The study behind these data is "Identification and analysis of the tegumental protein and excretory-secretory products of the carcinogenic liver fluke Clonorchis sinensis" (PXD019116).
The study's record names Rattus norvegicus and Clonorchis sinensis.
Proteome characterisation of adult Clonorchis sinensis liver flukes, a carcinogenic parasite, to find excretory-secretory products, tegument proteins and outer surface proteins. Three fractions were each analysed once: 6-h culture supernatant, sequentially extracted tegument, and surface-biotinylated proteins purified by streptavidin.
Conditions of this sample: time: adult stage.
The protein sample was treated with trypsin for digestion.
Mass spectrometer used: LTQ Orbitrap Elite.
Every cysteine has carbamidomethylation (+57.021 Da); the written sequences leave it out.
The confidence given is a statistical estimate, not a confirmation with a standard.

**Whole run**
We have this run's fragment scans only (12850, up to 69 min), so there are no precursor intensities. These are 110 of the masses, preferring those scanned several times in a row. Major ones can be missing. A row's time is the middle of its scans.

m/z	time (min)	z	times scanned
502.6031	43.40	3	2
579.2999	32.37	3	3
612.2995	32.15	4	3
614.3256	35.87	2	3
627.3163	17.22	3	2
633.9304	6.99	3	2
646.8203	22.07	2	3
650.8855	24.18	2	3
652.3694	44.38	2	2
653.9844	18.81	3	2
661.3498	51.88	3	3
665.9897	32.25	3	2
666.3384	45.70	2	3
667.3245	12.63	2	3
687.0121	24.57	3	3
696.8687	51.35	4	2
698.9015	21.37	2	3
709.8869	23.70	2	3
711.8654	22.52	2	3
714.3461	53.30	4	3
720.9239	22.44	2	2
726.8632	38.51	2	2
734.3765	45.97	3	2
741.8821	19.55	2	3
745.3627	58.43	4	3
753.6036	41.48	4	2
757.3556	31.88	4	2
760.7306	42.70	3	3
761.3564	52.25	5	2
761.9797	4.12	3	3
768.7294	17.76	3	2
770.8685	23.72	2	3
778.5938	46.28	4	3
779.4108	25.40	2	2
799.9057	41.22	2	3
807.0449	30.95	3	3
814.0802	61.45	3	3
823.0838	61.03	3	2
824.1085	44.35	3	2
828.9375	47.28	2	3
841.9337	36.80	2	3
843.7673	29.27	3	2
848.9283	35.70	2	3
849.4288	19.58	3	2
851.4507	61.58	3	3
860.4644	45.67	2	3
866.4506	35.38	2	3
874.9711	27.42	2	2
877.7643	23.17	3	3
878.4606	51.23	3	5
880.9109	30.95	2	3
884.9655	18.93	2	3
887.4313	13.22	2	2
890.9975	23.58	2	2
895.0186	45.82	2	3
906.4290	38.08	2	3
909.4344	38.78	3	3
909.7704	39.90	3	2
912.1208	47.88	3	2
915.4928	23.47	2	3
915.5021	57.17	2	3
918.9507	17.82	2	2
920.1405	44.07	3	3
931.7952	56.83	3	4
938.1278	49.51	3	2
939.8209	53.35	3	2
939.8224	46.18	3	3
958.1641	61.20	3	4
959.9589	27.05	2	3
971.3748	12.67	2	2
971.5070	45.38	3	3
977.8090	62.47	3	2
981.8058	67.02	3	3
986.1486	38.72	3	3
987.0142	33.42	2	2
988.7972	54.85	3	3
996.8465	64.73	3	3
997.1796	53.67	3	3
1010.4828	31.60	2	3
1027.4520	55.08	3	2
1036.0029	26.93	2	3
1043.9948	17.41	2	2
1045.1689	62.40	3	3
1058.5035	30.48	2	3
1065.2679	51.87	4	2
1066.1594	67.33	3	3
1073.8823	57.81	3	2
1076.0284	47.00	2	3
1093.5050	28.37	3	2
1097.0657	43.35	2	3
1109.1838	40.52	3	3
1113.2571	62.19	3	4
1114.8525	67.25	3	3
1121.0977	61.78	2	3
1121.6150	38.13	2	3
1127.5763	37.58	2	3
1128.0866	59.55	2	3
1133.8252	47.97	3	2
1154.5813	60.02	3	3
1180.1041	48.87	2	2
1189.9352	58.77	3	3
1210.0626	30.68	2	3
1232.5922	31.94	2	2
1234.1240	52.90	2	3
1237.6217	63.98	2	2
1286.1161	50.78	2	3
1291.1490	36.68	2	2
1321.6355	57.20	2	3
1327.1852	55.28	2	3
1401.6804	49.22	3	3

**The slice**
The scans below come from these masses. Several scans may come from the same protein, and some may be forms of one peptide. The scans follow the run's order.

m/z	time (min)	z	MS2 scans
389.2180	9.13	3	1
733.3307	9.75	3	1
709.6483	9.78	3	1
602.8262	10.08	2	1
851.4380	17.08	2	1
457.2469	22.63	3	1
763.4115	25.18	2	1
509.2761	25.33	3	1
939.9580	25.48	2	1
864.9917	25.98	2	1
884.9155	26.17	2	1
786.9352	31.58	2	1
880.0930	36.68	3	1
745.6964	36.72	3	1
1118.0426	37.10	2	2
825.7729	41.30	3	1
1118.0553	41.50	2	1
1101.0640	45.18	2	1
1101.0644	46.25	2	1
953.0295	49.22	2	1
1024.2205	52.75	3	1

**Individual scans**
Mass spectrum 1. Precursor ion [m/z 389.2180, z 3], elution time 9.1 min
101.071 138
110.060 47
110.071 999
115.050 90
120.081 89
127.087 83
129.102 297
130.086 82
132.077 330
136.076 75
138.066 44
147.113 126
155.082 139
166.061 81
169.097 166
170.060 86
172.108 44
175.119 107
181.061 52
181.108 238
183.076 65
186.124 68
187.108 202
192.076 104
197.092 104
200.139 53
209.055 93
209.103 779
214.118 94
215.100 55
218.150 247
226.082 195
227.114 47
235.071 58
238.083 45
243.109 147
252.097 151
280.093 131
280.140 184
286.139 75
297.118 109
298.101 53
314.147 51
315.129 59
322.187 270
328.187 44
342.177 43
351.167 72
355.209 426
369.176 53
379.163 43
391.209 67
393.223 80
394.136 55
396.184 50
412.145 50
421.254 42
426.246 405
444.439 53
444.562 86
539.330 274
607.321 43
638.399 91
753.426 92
Peak labels: 110.071 imm(H), 355.209 y3, 426.246 y4, 129.102 y1-H2O, 539.330 y5, 322.187 int LAH, 218.150 y2, 280.140 int AHA, 101.071 imm(Q), 147.113 y1, 197.092 b2-NH3, 214.118 b2, 753.426 y7, 638.399 y6, 130.086 y1-NH3, 393.223 int LAHA, 286.139 int ADV, 186.124 a2, 315.129 int QAD, 200.139 y2-H2O, 314.147 int NQA, 396.184 b4-NH3, 328.187 int DVL, 342.177 b3, 421.254 int VLAH
ID: VNQADVLAHAK
Assignment confidence: 0.99

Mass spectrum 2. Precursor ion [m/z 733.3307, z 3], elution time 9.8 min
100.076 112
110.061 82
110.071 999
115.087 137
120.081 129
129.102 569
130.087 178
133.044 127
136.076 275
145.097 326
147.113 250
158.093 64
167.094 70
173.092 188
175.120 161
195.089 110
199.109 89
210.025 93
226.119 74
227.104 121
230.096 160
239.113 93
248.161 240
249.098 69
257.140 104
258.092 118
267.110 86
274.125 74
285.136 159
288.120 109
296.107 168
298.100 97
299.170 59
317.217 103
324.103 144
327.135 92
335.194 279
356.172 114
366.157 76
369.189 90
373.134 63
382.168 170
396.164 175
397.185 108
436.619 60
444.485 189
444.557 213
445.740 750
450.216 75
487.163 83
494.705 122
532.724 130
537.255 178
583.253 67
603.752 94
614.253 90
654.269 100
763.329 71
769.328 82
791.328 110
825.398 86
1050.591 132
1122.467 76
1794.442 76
Peak labels: 110.071 imm(H), 129.102 y1-H2O, 145.097 a2, 335.194 y3, 136.076 imm(Y), 147.113 y1, 248.161 y2, 173.092 b2, 130.087 y1-NH3, 537.255 y5, 133.044 imm(C(cam)), 397.185 int HTTG, 654.269 int PCHTTG, 487.163 int CYY, 769.328 b7, 1122.467 y9, 450.216 y4
ID: ATPCHTTGHICYYVSDSTK
Assignment confidence: 0.90

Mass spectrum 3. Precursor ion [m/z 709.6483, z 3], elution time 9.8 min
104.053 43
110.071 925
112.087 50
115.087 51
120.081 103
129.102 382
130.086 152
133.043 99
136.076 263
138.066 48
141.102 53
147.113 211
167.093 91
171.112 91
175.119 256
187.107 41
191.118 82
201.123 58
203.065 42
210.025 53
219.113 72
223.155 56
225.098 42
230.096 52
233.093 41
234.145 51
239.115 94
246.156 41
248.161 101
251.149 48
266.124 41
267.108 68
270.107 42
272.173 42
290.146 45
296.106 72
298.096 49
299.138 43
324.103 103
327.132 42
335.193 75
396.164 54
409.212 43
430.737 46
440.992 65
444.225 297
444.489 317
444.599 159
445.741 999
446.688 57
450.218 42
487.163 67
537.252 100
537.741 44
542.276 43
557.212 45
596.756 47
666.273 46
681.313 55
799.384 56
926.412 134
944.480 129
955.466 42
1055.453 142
Relative to scan 2, this peptide measures about 71.05 Da lighter. Shared peaks include that scan's y1, y2, y3, y4 and y5.
Peak labels: 110.071 imm(H), 129.102 y1-H2O, 136.076 imm(Y), 147.113 y1, 130.086 y1-NH3, 248.161 y2, 537.252 y5, 133.043 imm(C(cam)), 171.112 a2, 335.193 y3, 487.163 int CYY, 446.688 b8²⁺, 799.384 y7, 450.218 y4
ID: TPCHTTGHICYYVSDSTK
Assignment confidence: 0.90

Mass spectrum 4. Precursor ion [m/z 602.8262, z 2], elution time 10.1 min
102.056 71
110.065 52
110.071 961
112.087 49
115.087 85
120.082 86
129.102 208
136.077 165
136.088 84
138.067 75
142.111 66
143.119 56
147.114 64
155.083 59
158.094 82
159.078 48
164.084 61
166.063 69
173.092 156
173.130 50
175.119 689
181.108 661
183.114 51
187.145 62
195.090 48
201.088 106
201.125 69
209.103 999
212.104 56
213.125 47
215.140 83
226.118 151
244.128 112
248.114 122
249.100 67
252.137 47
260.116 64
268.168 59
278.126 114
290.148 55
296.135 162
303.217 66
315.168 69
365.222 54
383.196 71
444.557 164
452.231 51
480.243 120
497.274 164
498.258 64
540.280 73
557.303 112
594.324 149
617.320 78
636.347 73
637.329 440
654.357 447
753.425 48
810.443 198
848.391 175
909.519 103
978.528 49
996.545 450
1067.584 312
Peak labels: 209.103 b2, 110.071 imm(H), 175.119 y1, 181.108 a2, 996.545 y10, 654.357 y6, 637.329 y6-NH3, 1067.584 y11, 810.443 y8, 296.135 b3, 226.118 int SVG-H2O, 480.243 int PPGLD, 278.126 b3-H2O, 557.303 y5, 244.128 int SVG, 909.519 y9, 158.094 y1-NH3, 540.280 y5-NH3, 636.347 y6-H2O, 383.196 int PGLD, 315.168 int ASVG, 268.168 int PGL, 290.148 y2, 978.528 y10-H2O, 112.087 imm(R-NH3), 753.425 y7, 252.137 int PPG
ID: HASVGVPPGLDR
Assignment confidence: 0.99

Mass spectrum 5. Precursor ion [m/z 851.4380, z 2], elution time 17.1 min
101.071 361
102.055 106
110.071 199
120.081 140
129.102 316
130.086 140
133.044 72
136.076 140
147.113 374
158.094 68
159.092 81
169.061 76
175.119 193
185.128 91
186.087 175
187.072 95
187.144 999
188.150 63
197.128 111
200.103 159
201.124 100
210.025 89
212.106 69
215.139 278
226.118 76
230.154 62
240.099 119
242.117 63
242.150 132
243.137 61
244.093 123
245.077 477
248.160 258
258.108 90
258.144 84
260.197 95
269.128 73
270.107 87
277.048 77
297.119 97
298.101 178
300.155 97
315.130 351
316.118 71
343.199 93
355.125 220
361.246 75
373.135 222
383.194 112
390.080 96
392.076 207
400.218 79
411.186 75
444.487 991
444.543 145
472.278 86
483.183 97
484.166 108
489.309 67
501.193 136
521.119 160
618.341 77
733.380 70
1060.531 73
Peak labels: 187.144 a2, 147.113 y1, 101.071 imm(Q), 315.130 int QGE, 129.102 y1-H2O, 215.139 b2, 248.160 y2, 373.135 int QDE, 355.125 int QDE-H2O, 130.086 y1-NH3, 501.193 int QQDE, 383.194 b4-NH3, 197.128 b2-H2O, 102.055 imm(E), 297.119 int QGE-H2O, 300.155 int GEI, 343.199 b3, 472.278 y4-NH3, 400.218 b4, 618.341 y5, 361.246 y3, 1060.531 y9, 733.380 y6, 489.309 y4, 230.154 y2-H2O
ID: TLQGEIAQQDEQITK
Assignment confidence: 0.99

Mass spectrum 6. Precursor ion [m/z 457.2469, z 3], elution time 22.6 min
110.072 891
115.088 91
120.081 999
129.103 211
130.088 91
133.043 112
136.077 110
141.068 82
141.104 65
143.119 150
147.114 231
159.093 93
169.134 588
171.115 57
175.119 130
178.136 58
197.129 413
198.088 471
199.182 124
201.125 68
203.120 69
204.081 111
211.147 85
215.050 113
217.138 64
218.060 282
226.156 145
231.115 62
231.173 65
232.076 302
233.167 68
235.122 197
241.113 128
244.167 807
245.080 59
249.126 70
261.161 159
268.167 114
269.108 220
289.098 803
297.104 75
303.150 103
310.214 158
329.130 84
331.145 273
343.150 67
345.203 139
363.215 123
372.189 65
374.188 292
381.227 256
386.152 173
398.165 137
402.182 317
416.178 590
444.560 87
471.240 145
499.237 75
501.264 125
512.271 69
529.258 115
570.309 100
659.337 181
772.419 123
Peak labels: 120.081 imm(F), 110.072 imm(H), 244.167 y2, 289.098 b3, 416.178 int FMH, 169.134 int PV-CO, 197.129 int PV, 402.182 b4, 232.076 b2, 374.188 a4, 218.060 int CG, 331.145 int CGL, 381.227 y3, 147.114 y1, 269.108 int MH, 129.103 y1-H2O, 235.122 int HP, 659.337 y5, 261.161 int IF, 310.214 int LPV, 143.119 int GL-CO, 226.156 y2-H2O, 471.240 a5, 241.113 int MH-CO, 772.419 y6, 363.215 y3-H2O, 529.258 int IFMH, 268.167 int GLP, 133.043 imm(C(cam)), 204.081 a2, 130.088 y1-NH3, 211.147 int LP, 499.237 b5, 512.271 y4, 233.167 int IF-CO, 171.115 int GL
ID: ACGLPVIFMHPK
Assignment confidence: 0.99

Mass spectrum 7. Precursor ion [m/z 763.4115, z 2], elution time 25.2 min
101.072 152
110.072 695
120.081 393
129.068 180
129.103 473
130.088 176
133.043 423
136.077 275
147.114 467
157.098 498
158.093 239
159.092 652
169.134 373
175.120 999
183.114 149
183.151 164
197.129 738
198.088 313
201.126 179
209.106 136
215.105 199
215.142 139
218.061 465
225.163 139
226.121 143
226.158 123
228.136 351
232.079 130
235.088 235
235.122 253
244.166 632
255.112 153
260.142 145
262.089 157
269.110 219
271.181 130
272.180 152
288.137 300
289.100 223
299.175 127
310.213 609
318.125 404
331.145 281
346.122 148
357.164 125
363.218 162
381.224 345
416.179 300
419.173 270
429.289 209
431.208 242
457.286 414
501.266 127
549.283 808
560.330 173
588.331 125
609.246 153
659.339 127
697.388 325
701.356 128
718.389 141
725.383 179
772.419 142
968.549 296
Compared with scan 6, the neutral mass is about 156.09 Da heavier. The peaks in common include that scan's y1, y2, y3, y5 and y6.
Peak labels: 110.072 imm(H), 244.166 y2, 310.213 int LPV, 157.098 b2, 129.103 a2, 147.114 y1, 133.043 imm(C(cam)), 457.286 int PVIF, 120.081 imm(F), 228.136 b3, 381.224 y3, 416.179 int FMH, 968.549 y8, 331.145 int CGL, 289.100 int GAC, 725.383 int PVIFMH, 130.088 y1-NH3, 363.218 y3-H2O, 346.122 int GACG, 772.419 y6, 659.339 y5, 226.158 y2-H2O
ID: VGACGLPVIFMHPK
Assignment confidence: 0.99

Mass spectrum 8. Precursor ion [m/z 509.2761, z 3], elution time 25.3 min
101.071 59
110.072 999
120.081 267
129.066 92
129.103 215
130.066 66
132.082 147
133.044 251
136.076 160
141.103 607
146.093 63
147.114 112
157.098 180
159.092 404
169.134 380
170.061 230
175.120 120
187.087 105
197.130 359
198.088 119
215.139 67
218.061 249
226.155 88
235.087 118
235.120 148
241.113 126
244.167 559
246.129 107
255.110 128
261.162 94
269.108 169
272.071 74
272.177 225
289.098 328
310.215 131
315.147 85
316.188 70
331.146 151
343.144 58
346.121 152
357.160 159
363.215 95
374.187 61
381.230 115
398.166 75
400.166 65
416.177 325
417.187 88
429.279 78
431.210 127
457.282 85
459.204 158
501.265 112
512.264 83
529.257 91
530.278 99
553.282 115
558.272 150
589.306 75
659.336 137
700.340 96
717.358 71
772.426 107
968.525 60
The same neutral mass as scan 7, at another charge and at about the same time. Shared peaks include scan 7's b2, y1, y2, y3, y5 and y6.
Peak labels: 110.072 imm(H), 244.167 y2, 289.098 int GAC, 416.177 int FMH, 120.081 imm(F), 133.044 imm(C(cam)), 129.103 a2, 157.098 b2, 346.121 int GACG, 331.146 int CGL, 558.272 b6, 659.336 y5, 310.215 int LPV, 381.230 y3, 147.114 y1, 772.426 y6, 530.278 a6, 363.215 y3-H2O, 226.155 y2-H2O, 457.282 int PVIF, 512.264 y4, 968.525 y8
ID: VGACGLPVIFMHPK
Assignment confidence: 0.99

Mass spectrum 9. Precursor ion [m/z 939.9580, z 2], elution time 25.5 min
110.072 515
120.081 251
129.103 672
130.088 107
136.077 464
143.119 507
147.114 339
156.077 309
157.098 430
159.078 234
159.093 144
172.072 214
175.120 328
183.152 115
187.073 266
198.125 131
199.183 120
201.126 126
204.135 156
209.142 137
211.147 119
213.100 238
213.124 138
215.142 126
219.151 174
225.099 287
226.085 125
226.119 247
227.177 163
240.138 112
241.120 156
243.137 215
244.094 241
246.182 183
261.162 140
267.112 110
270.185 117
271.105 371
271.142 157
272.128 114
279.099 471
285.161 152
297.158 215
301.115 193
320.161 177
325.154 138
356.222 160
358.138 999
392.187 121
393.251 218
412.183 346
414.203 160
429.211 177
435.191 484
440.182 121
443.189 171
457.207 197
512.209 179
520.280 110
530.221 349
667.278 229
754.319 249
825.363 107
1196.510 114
Peak labels: 358.138 b4, 110.072 imm(H), 530.221 y5, 156.077 y1, 187.073 b2, 754.319 y7, 213.100 y2, 159.078 a2, 667.278 y6, 457.207 b5, 301.115 b3, 512.209 y5-H2O, 429.211 a5, 443.189 y4, 356.222 int LIE, 271.142 int NGV, 440.182 b5-NH3, 270.185 int GVL, 1196.510 y11, 825.363 y8
ID: DANGVLIELEASHSTEGH
Assignment confidence: 0.99

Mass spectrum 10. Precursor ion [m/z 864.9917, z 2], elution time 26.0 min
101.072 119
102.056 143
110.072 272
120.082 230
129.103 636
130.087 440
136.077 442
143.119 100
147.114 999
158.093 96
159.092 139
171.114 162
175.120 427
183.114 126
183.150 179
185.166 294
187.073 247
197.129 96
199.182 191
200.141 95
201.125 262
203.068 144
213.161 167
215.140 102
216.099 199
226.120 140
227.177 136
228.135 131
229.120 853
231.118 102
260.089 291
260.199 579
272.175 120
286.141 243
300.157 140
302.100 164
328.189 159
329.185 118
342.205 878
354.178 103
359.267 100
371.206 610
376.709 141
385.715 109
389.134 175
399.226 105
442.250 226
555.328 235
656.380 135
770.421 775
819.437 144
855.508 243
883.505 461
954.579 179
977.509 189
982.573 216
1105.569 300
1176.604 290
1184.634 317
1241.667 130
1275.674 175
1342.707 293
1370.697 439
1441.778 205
Peak labels: 147.114 y1, 770.421 b7, 129.103 y1-H2O, 371.206 b3, 260.199 y2, 883.505 b8, 130.087 y1-NH3, 1370.697 b13, 1184.634 b11, 1342.707 a13, 260.089 int SDG, 855.508 a8, 286.141 int VDA, 555.328 b5, 982.573 b9, 954.579 a9, 389.134 int SDGE, 302.100 int DGE, 102.056 imm(E), 300.157 int DAL, 656.380 b6, 1241.667 b12, 329.185 int LTN, 399.226 int VDAL, 354.178 b3-NH3, 359.267 y3
ID: RVDALTNLVSDGEVIK
Assignment confidence: 0.99
Probably mixed in: LDLIVAGAGTGGTATGLSR/2 at m/z 865.49, with 175.120 y1, 229.120 b2, 342.205 b3, 819.437 y9, 977.509 y11, 1105.569 y13, 1176.604 y14, 1275.674 y15

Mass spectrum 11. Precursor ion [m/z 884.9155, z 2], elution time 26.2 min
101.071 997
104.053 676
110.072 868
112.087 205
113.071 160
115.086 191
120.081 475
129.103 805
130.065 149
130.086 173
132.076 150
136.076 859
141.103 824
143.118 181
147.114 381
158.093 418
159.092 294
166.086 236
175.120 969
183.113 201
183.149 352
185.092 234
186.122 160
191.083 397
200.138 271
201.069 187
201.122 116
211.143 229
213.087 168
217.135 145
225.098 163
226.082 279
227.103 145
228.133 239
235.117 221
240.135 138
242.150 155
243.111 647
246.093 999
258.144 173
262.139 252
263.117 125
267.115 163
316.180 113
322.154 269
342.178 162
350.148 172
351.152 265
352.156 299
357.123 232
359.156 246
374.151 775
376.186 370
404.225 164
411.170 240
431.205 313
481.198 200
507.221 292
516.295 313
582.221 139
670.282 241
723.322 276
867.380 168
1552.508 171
Peak labels: 246.093 b2, 101.071 imm(Q), 136.076 imm(Y), 129.103 y1-H2O, 374.151 b3, 104.053 imm(M), 147.114 y1, 376.186 y3, 507.221 y4, 262.139 y2, 359.156 y3-NH3, 670.282 y5, 357.123 b3-NH3, 130.086 y1-NH3, 342.178 int NQV
ID: MNQVVDGLQNYMNDK
Assignment confidence: 0.99

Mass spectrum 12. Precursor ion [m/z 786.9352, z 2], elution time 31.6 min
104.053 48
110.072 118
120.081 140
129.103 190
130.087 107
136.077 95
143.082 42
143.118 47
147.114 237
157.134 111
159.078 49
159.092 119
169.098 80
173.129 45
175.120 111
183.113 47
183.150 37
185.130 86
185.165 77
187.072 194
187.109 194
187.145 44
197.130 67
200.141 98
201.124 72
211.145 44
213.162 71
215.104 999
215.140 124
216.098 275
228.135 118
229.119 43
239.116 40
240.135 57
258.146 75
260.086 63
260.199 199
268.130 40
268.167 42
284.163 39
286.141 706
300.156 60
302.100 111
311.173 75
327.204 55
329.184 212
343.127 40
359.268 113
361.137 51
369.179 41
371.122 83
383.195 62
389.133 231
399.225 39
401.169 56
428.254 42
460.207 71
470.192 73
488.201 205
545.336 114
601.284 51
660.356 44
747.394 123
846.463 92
Against scan 10, the neutral mass is about 156.11 Da lighter. Recurring here: that scan's y1, y2 and y3. Shifted by that mass: scan 10's b5 to 399.225 (b4 here).
Peak labels: 215.104 b2, 286.141 b3, 216.098 int TN, 147.114 y1, 389.133 int SDGE, 329.184 int LTN, 260.199 y2, 187.109 a2, 187.072 int DA, 129.103 y1-H2O, 215.140 int LT, 747.394 y7, 228.135 int NL, 545.336 y5, 359.268 y3, 157.134 int AL-CO, 302.100 int DGE, 130.087 y1-NH3, 200.141 int NL-CO, 846.463 y8, 185.130 int AL, 185.165 int LV-CO, 258.146 a3, 311.173 int LTN-H2O, 201.124 int EV-CO, 213.162 int LV, 197.130 int LT-H2O, 300.156 int DAL, 401.169 int DGEV, 327.204 int NLV, 159.078 int DA-CO, 187.145 int LT-CO, 660.356 y6, 229.119 int EV, 428.254 int TNLV, 268.130 b3-H2O, 399.225 b4
ID: VDALTNLVSDGEVIK
Assignment confidence: 0.99

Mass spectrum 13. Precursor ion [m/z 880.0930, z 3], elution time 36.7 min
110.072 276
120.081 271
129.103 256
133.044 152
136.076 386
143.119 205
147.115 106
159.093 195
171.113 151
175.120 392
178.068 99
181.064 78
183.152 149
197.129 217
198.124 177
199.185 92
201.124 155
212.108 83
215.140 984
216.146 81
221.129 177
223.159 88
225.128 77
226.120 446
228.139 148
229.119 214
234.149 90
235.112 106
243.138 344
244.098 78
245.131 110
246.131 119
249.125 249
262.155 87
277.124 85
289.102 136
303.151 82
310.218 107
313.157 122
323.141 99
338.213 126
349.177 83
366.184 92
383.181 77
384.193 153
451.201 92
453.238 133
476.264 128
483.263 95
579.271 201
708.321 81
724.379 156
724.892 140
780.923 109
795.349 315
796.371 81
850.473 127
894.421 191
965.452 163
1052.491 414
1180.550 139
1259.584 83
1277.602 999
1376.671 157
Peak labels: 1277.602 y11, 215.140 a2, 226.120 int PQ, 1052.491 y9, 175.120 y1, 243.138 b2, 795.349 y6, 120.081 imm(F), 197.129 int VP, 229.119 int LD, 143.119 int AV-CO, 579.271 y4, 159.093 imm(W), 894.421 y7, 198.124 int PQ-CO, 965.452 y8, 1376.671 y12, 201.124 int LD-CO, 384.193 int PQSA, 133.044 imm(C(cam)), 171.113 int AV, 1180.550 y10, 453.238 b4-H2O, 338.213 b3-H2O, 483.263 int PQSAV, 262.155 y2, 1259.584 y11-H2O, 708.321 y5, 225.128 b2-H2O
ID: ELLDFCQNNKVPQSAVSEWMSR
Assignment confidence: 0.99

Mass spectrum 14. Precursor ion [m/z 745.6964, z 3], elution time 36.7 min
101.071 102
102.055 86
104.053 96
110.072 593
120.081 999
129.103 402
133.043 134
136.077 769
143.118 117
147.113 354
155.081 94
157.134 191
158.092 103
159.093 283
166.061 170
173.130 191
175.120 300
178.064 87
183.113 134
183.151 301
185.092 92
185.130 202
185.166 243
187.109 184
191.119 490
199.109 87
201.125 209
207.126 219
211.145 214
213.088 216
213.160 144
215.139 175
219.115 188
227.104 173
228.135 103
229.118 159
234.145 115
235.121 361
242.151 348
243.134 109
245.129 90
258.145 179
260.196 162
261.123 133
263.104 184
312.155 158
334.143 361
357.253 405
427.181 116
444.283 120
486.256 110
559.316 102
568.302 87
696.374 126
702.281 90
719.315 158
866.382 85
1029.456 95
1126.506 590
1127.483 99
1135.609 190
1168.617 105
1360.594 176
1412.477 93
Peak labels: 120.081 imm(F), 136.077 imm(Y), 110.072 imm(H), 1126.506 y9, 191.119 a2, 334.143 b3, 175.120 y1, 219.115 b2, 1360.594 y11, 719.315 y6, 133.043 imm(C(cam)), 158.092 y1-NH3, 1029.456 y8, 702.281 y6-NH3, 102.055 imm(E), 866.382 y7
ID: AFDVETVLPHPYFPTECGR
Assignment confidence: 0.90

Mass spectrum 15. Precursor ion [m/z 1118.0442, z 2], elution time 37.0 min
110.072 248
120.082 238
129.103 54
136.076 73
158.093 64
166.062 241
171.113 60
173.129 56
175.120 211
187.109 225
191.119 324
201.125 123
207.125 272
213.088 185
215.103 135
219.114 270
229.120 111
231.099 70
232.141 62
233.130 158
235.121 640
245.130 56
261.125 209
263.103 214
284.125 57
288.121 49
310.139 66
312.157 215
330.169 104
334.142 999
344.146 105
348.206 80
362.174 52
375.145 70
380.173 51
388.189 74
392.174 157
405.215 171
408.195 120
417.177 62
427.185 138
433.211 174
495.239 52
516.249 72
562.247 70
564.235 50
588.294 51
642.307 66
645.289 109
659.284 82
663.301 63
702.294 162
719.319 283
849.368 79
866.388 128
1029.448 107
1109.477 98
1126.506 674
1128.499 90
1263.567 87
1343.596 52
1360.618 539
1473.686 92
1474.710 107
The same neutral mass as scan 14, in a different charge state and at about the same time. Recurring here: scan 14's b2, b3, y1, y6, y7, y8, y9 and y11.
Peak labels: 334.142 b3, 1126.506 y9, 235.121 int PH, 1360.618 y11, 191.119 a2, 719.319 y6, 207.125 int PH-CO, 219.114 b2, 110.072 imm(H), 120.082 imm(F), 187.109 int DV-CO, 312.157 int VET-H2O, 263.103 int FD, 175.120 y1, 261.125 int PY, 213.088 int ET-H2O, 433.211 b4, 405.215 a4, 702.294 y6-NH3, 233.130 int PY-CO, 392.174 y3, 215.103 int DV, 866.388 y7, 201.125 int TV, 408.195 int PYF, 229.120 int VE, 645.289 b6-H2O, 1029.448 y8, 344.146 int DVE, 330.169 int VET, 1109.477 y9-NH3, 1263.567 y10, 348.206 int LPH, 849.368 y7-NH3, 136.076 imm(Y), 231.099 int ET, 375.145 y3-NH3, 642.307 int PHPYF, 158.093 y1-NH3, 663.301 b6, 232.141 y2, 245.130 int FP, 173.129 int TV-CO, 1343.596 y11-NH3, 362.174 int FDV, 495.239 int PHPY
ID: AFDVETVLPHPYFPTECGR
Assignment confidence: 0.99

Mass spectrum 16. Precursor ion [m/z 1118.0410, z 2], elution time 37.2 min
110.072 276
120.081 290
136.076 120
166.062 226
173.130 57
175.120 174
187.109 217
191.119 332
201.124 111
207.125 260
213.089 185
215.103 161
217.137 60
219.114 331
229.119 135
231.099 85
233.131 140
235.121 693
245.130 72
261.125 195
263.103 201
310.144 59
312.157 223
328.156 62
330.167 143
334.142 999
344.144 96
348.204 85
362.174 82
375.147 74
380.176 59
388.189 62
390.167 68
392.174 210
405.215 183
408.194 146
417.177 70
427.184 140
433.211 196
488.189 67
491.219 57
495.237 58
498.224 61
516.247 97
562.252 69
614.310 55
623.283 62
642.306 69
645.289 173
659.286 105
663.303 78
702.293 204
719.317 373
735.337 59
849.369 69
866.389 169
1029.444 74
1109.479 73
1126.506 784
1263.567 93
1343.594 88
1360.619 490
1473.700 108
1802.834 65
Same neutral mass as scan 14, at another charge and at about the same time. The peaks in common include scan 14's b2, b3, y1, y6, y7, y8, y9 and y11.
Peak labels: 334.142 b3, 1126.506 y9, 235.121 int PH, 1360.619 y11, 719.317 y6, 191.119 a2, 219.114 b2, 120.081 imm(F), 110.072 imm(H), 207.125 int PH-CO, 312.157 int VET-H2O, 187.109 int DV-CO, 392.174 y3, 702.293 y6-NH3, 263.103 int FD, 433.211 b4, 261.125 int PY, 213.089 int ET-H2O, 405.215 a4, 175.120 y1, 645.289 b6-H2O, 866.389 y7, 215.103 int DV, 408.194 int PYF, 330.167 int VET, 233.131 int PY-CO, 229.119 int VE, 136.076 imm(Y), 201.124 int TV, 1473.700 y12, 1263.567 y10, 1343.594 y11-NH3, 348.204 int LPH, 231.099 int ET, 362.174 int FDV, 663.303 b6, 1029.444 y8, 375.147 y3-NH3, 1109.479 y9-NH3, 245.130 int FP, 849.369 y7-NH3, 562.252 b5, 642.306 int PHPYF, 623.283 y10-H2O²⁺, 735.337 int PYFPTE, 495.237 int PHPY, 173.130 int TV-CO, 491.219 int FDVE
ID: AFDVETVLPHPYFPTECGR
Assignment confidence: 0.99

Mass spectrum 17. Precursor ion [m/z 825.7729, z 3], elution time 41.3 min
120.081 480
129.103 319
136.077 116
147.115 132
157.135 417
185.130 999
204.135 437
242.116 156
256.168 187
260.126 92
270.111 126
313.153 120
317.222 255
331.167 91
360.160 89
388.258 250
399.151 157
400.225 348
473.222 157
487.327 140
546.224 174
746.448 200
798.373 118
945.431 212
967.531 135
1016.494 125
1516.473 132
Peak labels: no ion series assigned
ID: no confident match

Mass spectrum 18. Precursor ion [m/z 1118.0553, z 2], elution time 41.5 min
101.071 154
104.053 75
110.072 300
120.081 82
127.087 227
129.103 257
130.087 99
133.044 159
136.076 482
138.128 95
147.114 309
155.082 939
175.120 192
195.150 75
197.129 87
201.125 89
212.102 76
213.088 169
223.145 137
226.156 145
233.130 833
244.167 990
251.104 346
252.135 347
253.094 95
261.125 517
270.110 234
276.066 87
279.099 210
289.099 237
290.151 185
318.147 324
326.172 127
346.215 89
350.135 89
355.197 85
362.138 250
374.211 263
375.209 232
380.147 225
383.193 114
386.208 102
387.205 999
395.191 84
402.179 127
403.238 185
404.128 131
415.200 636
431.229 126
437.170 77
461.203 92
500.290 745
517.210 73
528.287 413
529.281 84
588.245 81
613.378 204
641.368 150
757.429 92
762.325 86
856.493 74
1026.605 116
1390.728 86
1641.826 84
Peak labels: no ion series assigned
ID: unassigned

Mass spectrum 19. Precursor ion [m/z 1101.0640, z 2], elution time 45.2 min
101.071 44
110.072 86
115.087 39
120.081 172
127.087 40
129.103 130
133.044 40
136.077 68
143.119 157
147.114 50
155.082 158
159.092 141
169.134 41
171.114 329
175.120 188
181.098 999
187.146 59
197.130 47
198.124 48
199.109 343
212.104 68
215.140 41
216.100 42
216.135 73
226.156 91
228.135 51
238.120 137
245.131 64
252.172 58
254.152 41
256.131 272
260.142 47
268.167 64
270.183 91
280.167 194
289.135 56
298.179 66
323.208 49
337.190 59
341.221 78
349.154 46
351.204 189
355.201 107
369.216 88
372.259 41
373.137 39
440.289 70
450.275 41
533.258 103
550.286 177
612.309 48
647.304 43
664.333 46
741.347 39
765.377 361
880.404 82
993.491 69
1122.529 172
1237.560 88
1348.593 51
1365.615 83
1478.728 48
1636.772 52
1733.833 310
Peak labels: 181.098 int PT-H2O, 765.377 y6, 199.109 int PT, 171.114 b2, 1733.833 y15, 256.131 int PGT, 280.167 int PTV-H2O, 351.204 b4-H2O, 175.120 y1, 550.286 y4, 120.081 imm(F), 1122.529 y9, 155.082 int PG, 143.119 a2, 238.120 int PGT-H2O, 355.201 int TVPG, 533.258 y4-NH3, 369.216 b4, 1237.560 y10, 1365.615 y11, 880.404 y7, 341.221 a4, 993.491 y8, 212.104 int NP, 298.179 int PTV, 268.167 b3, 245.131 int PF, 187.146 int TI-CO, 289.135 y2-NH3, 1636.772 y14, 1348.593 y11-NH3, 197.130 int VP, 664.333 y5, 101.071 imm(Q), 647.304 y5-NH3, 216.100 int TN, 215.140 int TI, 169.134 int VP-CO, 254.152 int VPG, 450.275 b5-H2O, 127.087 int PG-CO, 373.137 int QDE
ID: GLPTVPGTIQDELDTNPFMR
Assignment confidence: 0.99

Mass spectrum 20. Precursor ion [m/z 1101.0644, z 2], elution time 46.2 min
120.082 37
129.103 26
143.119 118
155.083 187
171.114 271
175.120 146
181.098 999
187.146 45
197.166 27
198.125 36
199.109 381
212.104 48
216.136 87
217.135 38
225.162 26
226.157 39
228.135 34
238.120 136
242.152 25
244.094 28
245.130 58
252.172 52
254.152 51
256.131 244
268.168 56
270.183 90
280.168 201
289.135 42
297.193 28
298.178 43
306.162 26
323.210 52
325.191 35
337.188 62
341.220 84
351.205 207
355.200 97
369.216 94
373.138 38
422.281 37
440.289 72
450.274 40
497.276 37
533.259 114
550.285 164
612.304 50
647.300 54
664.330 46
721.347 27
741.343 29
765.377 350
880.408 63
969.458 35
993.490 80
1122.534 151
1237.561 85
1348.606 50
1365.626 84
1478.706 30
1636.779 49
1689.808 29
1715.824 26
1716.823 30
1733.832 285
Same precursor as scan 19. Recurring here: that scan's y6, y7, y8, y9, y10, y11, y14 and y15.
Peak labels: 181.098 int PT-H2O, 199.109 int PT, 765.377 y6, 1733.832 y15, 171.114 b2, 256.131 int PGT, 351.205 b4-H2O, 280.168 int PTV-H2O, 155.083 int PG, 550.285 y4, 1122.534 y9, 175.120 y1, 238.120 int PGT-H2O, 143.119 a2, 533.259 y4-NH3, 355.200 int TVPG, 369.216 b4, 1237.561 y10, 341.220 a4, 1365.626 y11, 993.490 y8, 880.408 y7, 245.130 int PF, 268.168 b3, 647.300 y5-NH3, 254.152 int VPG, 612.304 int PGTIQD, 1348.606 y11-NH3, 1636.779 y14, 212.104 int NP, 664.330 y5, 298.178 int PTV, 289.135 y2-NH3, 450.274 b5-H2O, 217.135 int PF-CO, 373.138 int QDE, 120.082 imm(F), 497.276 int PGTIQ, 1478.706 y12, 1716.823 y15-H2O+i, 244.094 int QD, 306.162 y2, 1715.824 y15-H2O, 242.152 int IQ
ID: GLPTVPGTIQDELDTNPFMR
Assignment confidence: 0.99

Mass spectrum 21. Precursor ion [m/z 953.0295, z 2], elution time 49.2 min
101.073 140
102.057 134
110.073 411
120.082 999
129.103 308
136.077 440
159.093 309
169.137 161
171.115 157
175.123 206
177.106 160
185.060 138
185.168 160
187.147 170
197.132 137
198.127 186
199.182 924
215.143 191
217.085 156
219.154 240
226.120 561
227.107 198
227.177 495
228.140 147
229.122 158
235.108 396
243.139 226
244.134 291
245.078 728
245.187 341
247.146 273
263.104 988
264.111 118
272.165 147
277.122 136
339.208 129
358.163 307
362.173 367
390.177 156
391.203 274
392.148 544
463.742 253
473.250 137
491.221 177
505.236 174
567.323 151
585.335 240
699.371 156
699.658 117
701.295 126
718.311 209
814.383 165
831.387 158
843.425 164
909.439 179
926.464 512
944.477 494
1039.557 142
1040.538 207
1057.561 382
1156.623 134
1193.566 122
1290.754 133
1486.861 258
Peak labels: 120.082 imm(F), 199.182 a2, 392.148 int FDE, 926.464 b9-H2O, 227.177 b2, 944.477 b9, 1057.561 b10, 362.173 int VFD, 245.187 y2, 358.163 int DEL, 463.742 b9-H2O²⁺, 585.335 b5, 1040.538 b10-NH3, 505.236 int FDEL, 843.425 b8, 699.371 b6, 567.323 b5-H2O, 272.165 int GTI, 1039.557 b10-H2O, 102.057 imm(E), 1156.623 b11
ID: LIDKDNSGTIVFDELLL
Assignment confidence: 0.99

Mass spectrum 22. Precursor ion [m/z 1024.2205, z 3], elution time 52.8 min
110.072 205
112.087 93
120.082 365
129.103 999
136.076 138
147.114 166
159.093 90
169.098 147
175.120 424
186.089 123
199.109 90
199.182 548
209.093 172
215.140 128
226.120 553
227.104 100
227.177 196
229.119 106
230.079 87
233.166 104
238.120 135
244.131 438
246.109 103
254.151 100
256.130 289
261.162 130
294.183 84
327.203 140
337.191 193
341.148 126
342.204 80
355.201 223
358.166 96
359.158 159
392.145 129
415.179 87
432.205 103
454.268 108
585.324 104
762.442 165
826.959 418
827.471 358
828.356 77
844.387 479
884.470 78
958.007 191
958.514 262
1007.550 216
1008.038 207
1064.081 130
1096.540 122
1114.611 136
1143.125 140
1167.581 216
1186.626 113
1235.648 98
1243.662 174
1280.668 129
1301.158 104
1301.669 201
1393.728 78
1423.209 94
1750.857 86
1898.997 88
Peak labels: 199.182 a2, 844.387 y7, 175.120 y1, 826.959 y14²⁺, 120.082 imm(F), 958.514 y16²⁺+i, 1007.550 y17²⁺, 1167.581 y10-NH3, 1301.669 y23²⁺+i, 227.177 b2, 958.007 y16²⁺, 1243.662 y22²⁺, 762.442 y13²⁺, 359.158 int DKD, 1143.125 y20²⁺, 1114.611 y19²⁺, 1064.081 y18²⁺, 392.145 int FDE, 1280.668 y11-NH3, 1096.540 y9-NH3, 1186.626 y21²⁺, 1301.158 y23²⁺, 585.324 b5, 432.205 y3, 246.109 int SGT, 358.166 int DEL, 112.087 imm(R-NH3), 415.179 y3-NH3, 342.204 b3, 884.470 y15²⁺
ID: LIDKDNSGTIVFDELLLALRPPMSPCR
Assignment confidence: 0.99

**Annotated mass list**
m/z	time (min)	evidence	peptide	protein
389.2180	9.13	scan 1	VNQADVLAHAK	hydroxyacylglutathione hydrolase (G7YLT3)
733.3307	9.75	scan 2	ATPCHTTGHICYYVSDSTK	hydroxyacylglutathione hydrolase (G7YLT3)
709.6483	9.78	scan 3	TPCHTTGHICYYVSDSTK	hydroxyacylglutathione hydrolase (G7YLT3)
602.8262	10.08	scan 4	HASVGVPPGLDR	ATP-binding cassette sub- D member 4 (A0A8T1MA56)
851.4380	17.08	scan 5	TLQGEIAQQDEQITK	Myosin heavy chain (H2KRJ7)
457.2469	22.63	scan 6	ACGLPVIFMHPK	Methylmalonyl-CoA epimerase (G7Y363)
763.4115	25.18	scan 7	VGACGLPVIFMHPK	Methylmalonyl-CoA epimerase (G7Y363)
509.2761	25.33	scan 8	VGACGLPVIFMHPK	Methylmalonyl-CoA epimerase (G7Y363)
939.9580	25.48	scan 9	DANGVLIELEASHSTEGH	Methylmalonyl-CoA epimerase (G7Y363)
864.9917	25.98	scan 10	RVDALTNLVSDGEVIK	hydroxyacylglutathione hydrolase (G7YLT3)
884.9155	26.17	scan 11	MNQVVDGLQNYMNDK	Tegument antigen (A0A8T1MJW6)
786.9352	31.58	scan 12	VDALTNLVSDGEVIK	hydroxyacylglutathione hydrolase (G7YLT3)
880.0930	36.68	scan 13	ELLDFCQNNKVPQSAVSEWMSR	Tegument antigen (A0A8T1MJW6)
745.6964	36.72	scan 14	AFDVETVLPHPYFPTECGR	ATP-binding cassette sub- D member 4 (A0A8T1MA56)
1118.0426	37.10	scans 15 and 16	AFDVETVLPHPYFPTECGR	ATP-binding cassette sub- D member 4 (A0A8T1MA56)
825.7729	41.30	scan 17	unknown	-
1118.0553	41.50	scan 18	unknown	-
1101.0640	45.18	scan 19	GLPTVPGTIQDELDTNPFMR	hydroxyacylglutathione hydrolase (G7YLT3)
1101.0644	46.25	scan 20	GLPTVPGTIQDELDTNPFMR	hydroxyacylglutathione hydrolase (G7YLT3)
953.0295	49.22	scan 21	LIDKDNSGTIVFDELLL	Calcyphosin-like protein (H2KTE1)
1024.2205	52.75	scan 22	LIDKDNSGTIVFDELLLALRPPMSPCR	Calcyphosin-like protein (H2KTE1)

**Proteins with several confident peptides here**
- Scans 1, 2, 3, 10, 12, 19 and 20: 6 peptides of hydroxyacylglutathione hydrolase (CLF_111618, G7YLT3). These scans cover residues 94-109, 120-138 and 220-250 of its 268 residues.
- Scans 4, 14, 15 and 16: 2 peptides of ATP-binding cassette sub- D member 4 (CSKR_113566, A0A8T1MA56). These scans cover residues 371-389 and 404-415 of its 763 residues.
- Scans 6, 7, 8 and 9: 3 peptides of Methylmalonyl-CoA epimerase (CLF_100312, G7Y363). These scans cover residues 70-101 of its 101 residues.
- Scans 11 and 13: 2 peptides of Tegument antigen (CSKR_100326, A0A8T1MJW6). These scans cover residues 39-60 and 143-157 of its 201 residues.
- Scans 21 and 22: 2 peptides of Calcyphosin-like protein (CLF_102526, H2KTE1). These scans cover residues 86-112 of its 208 residues.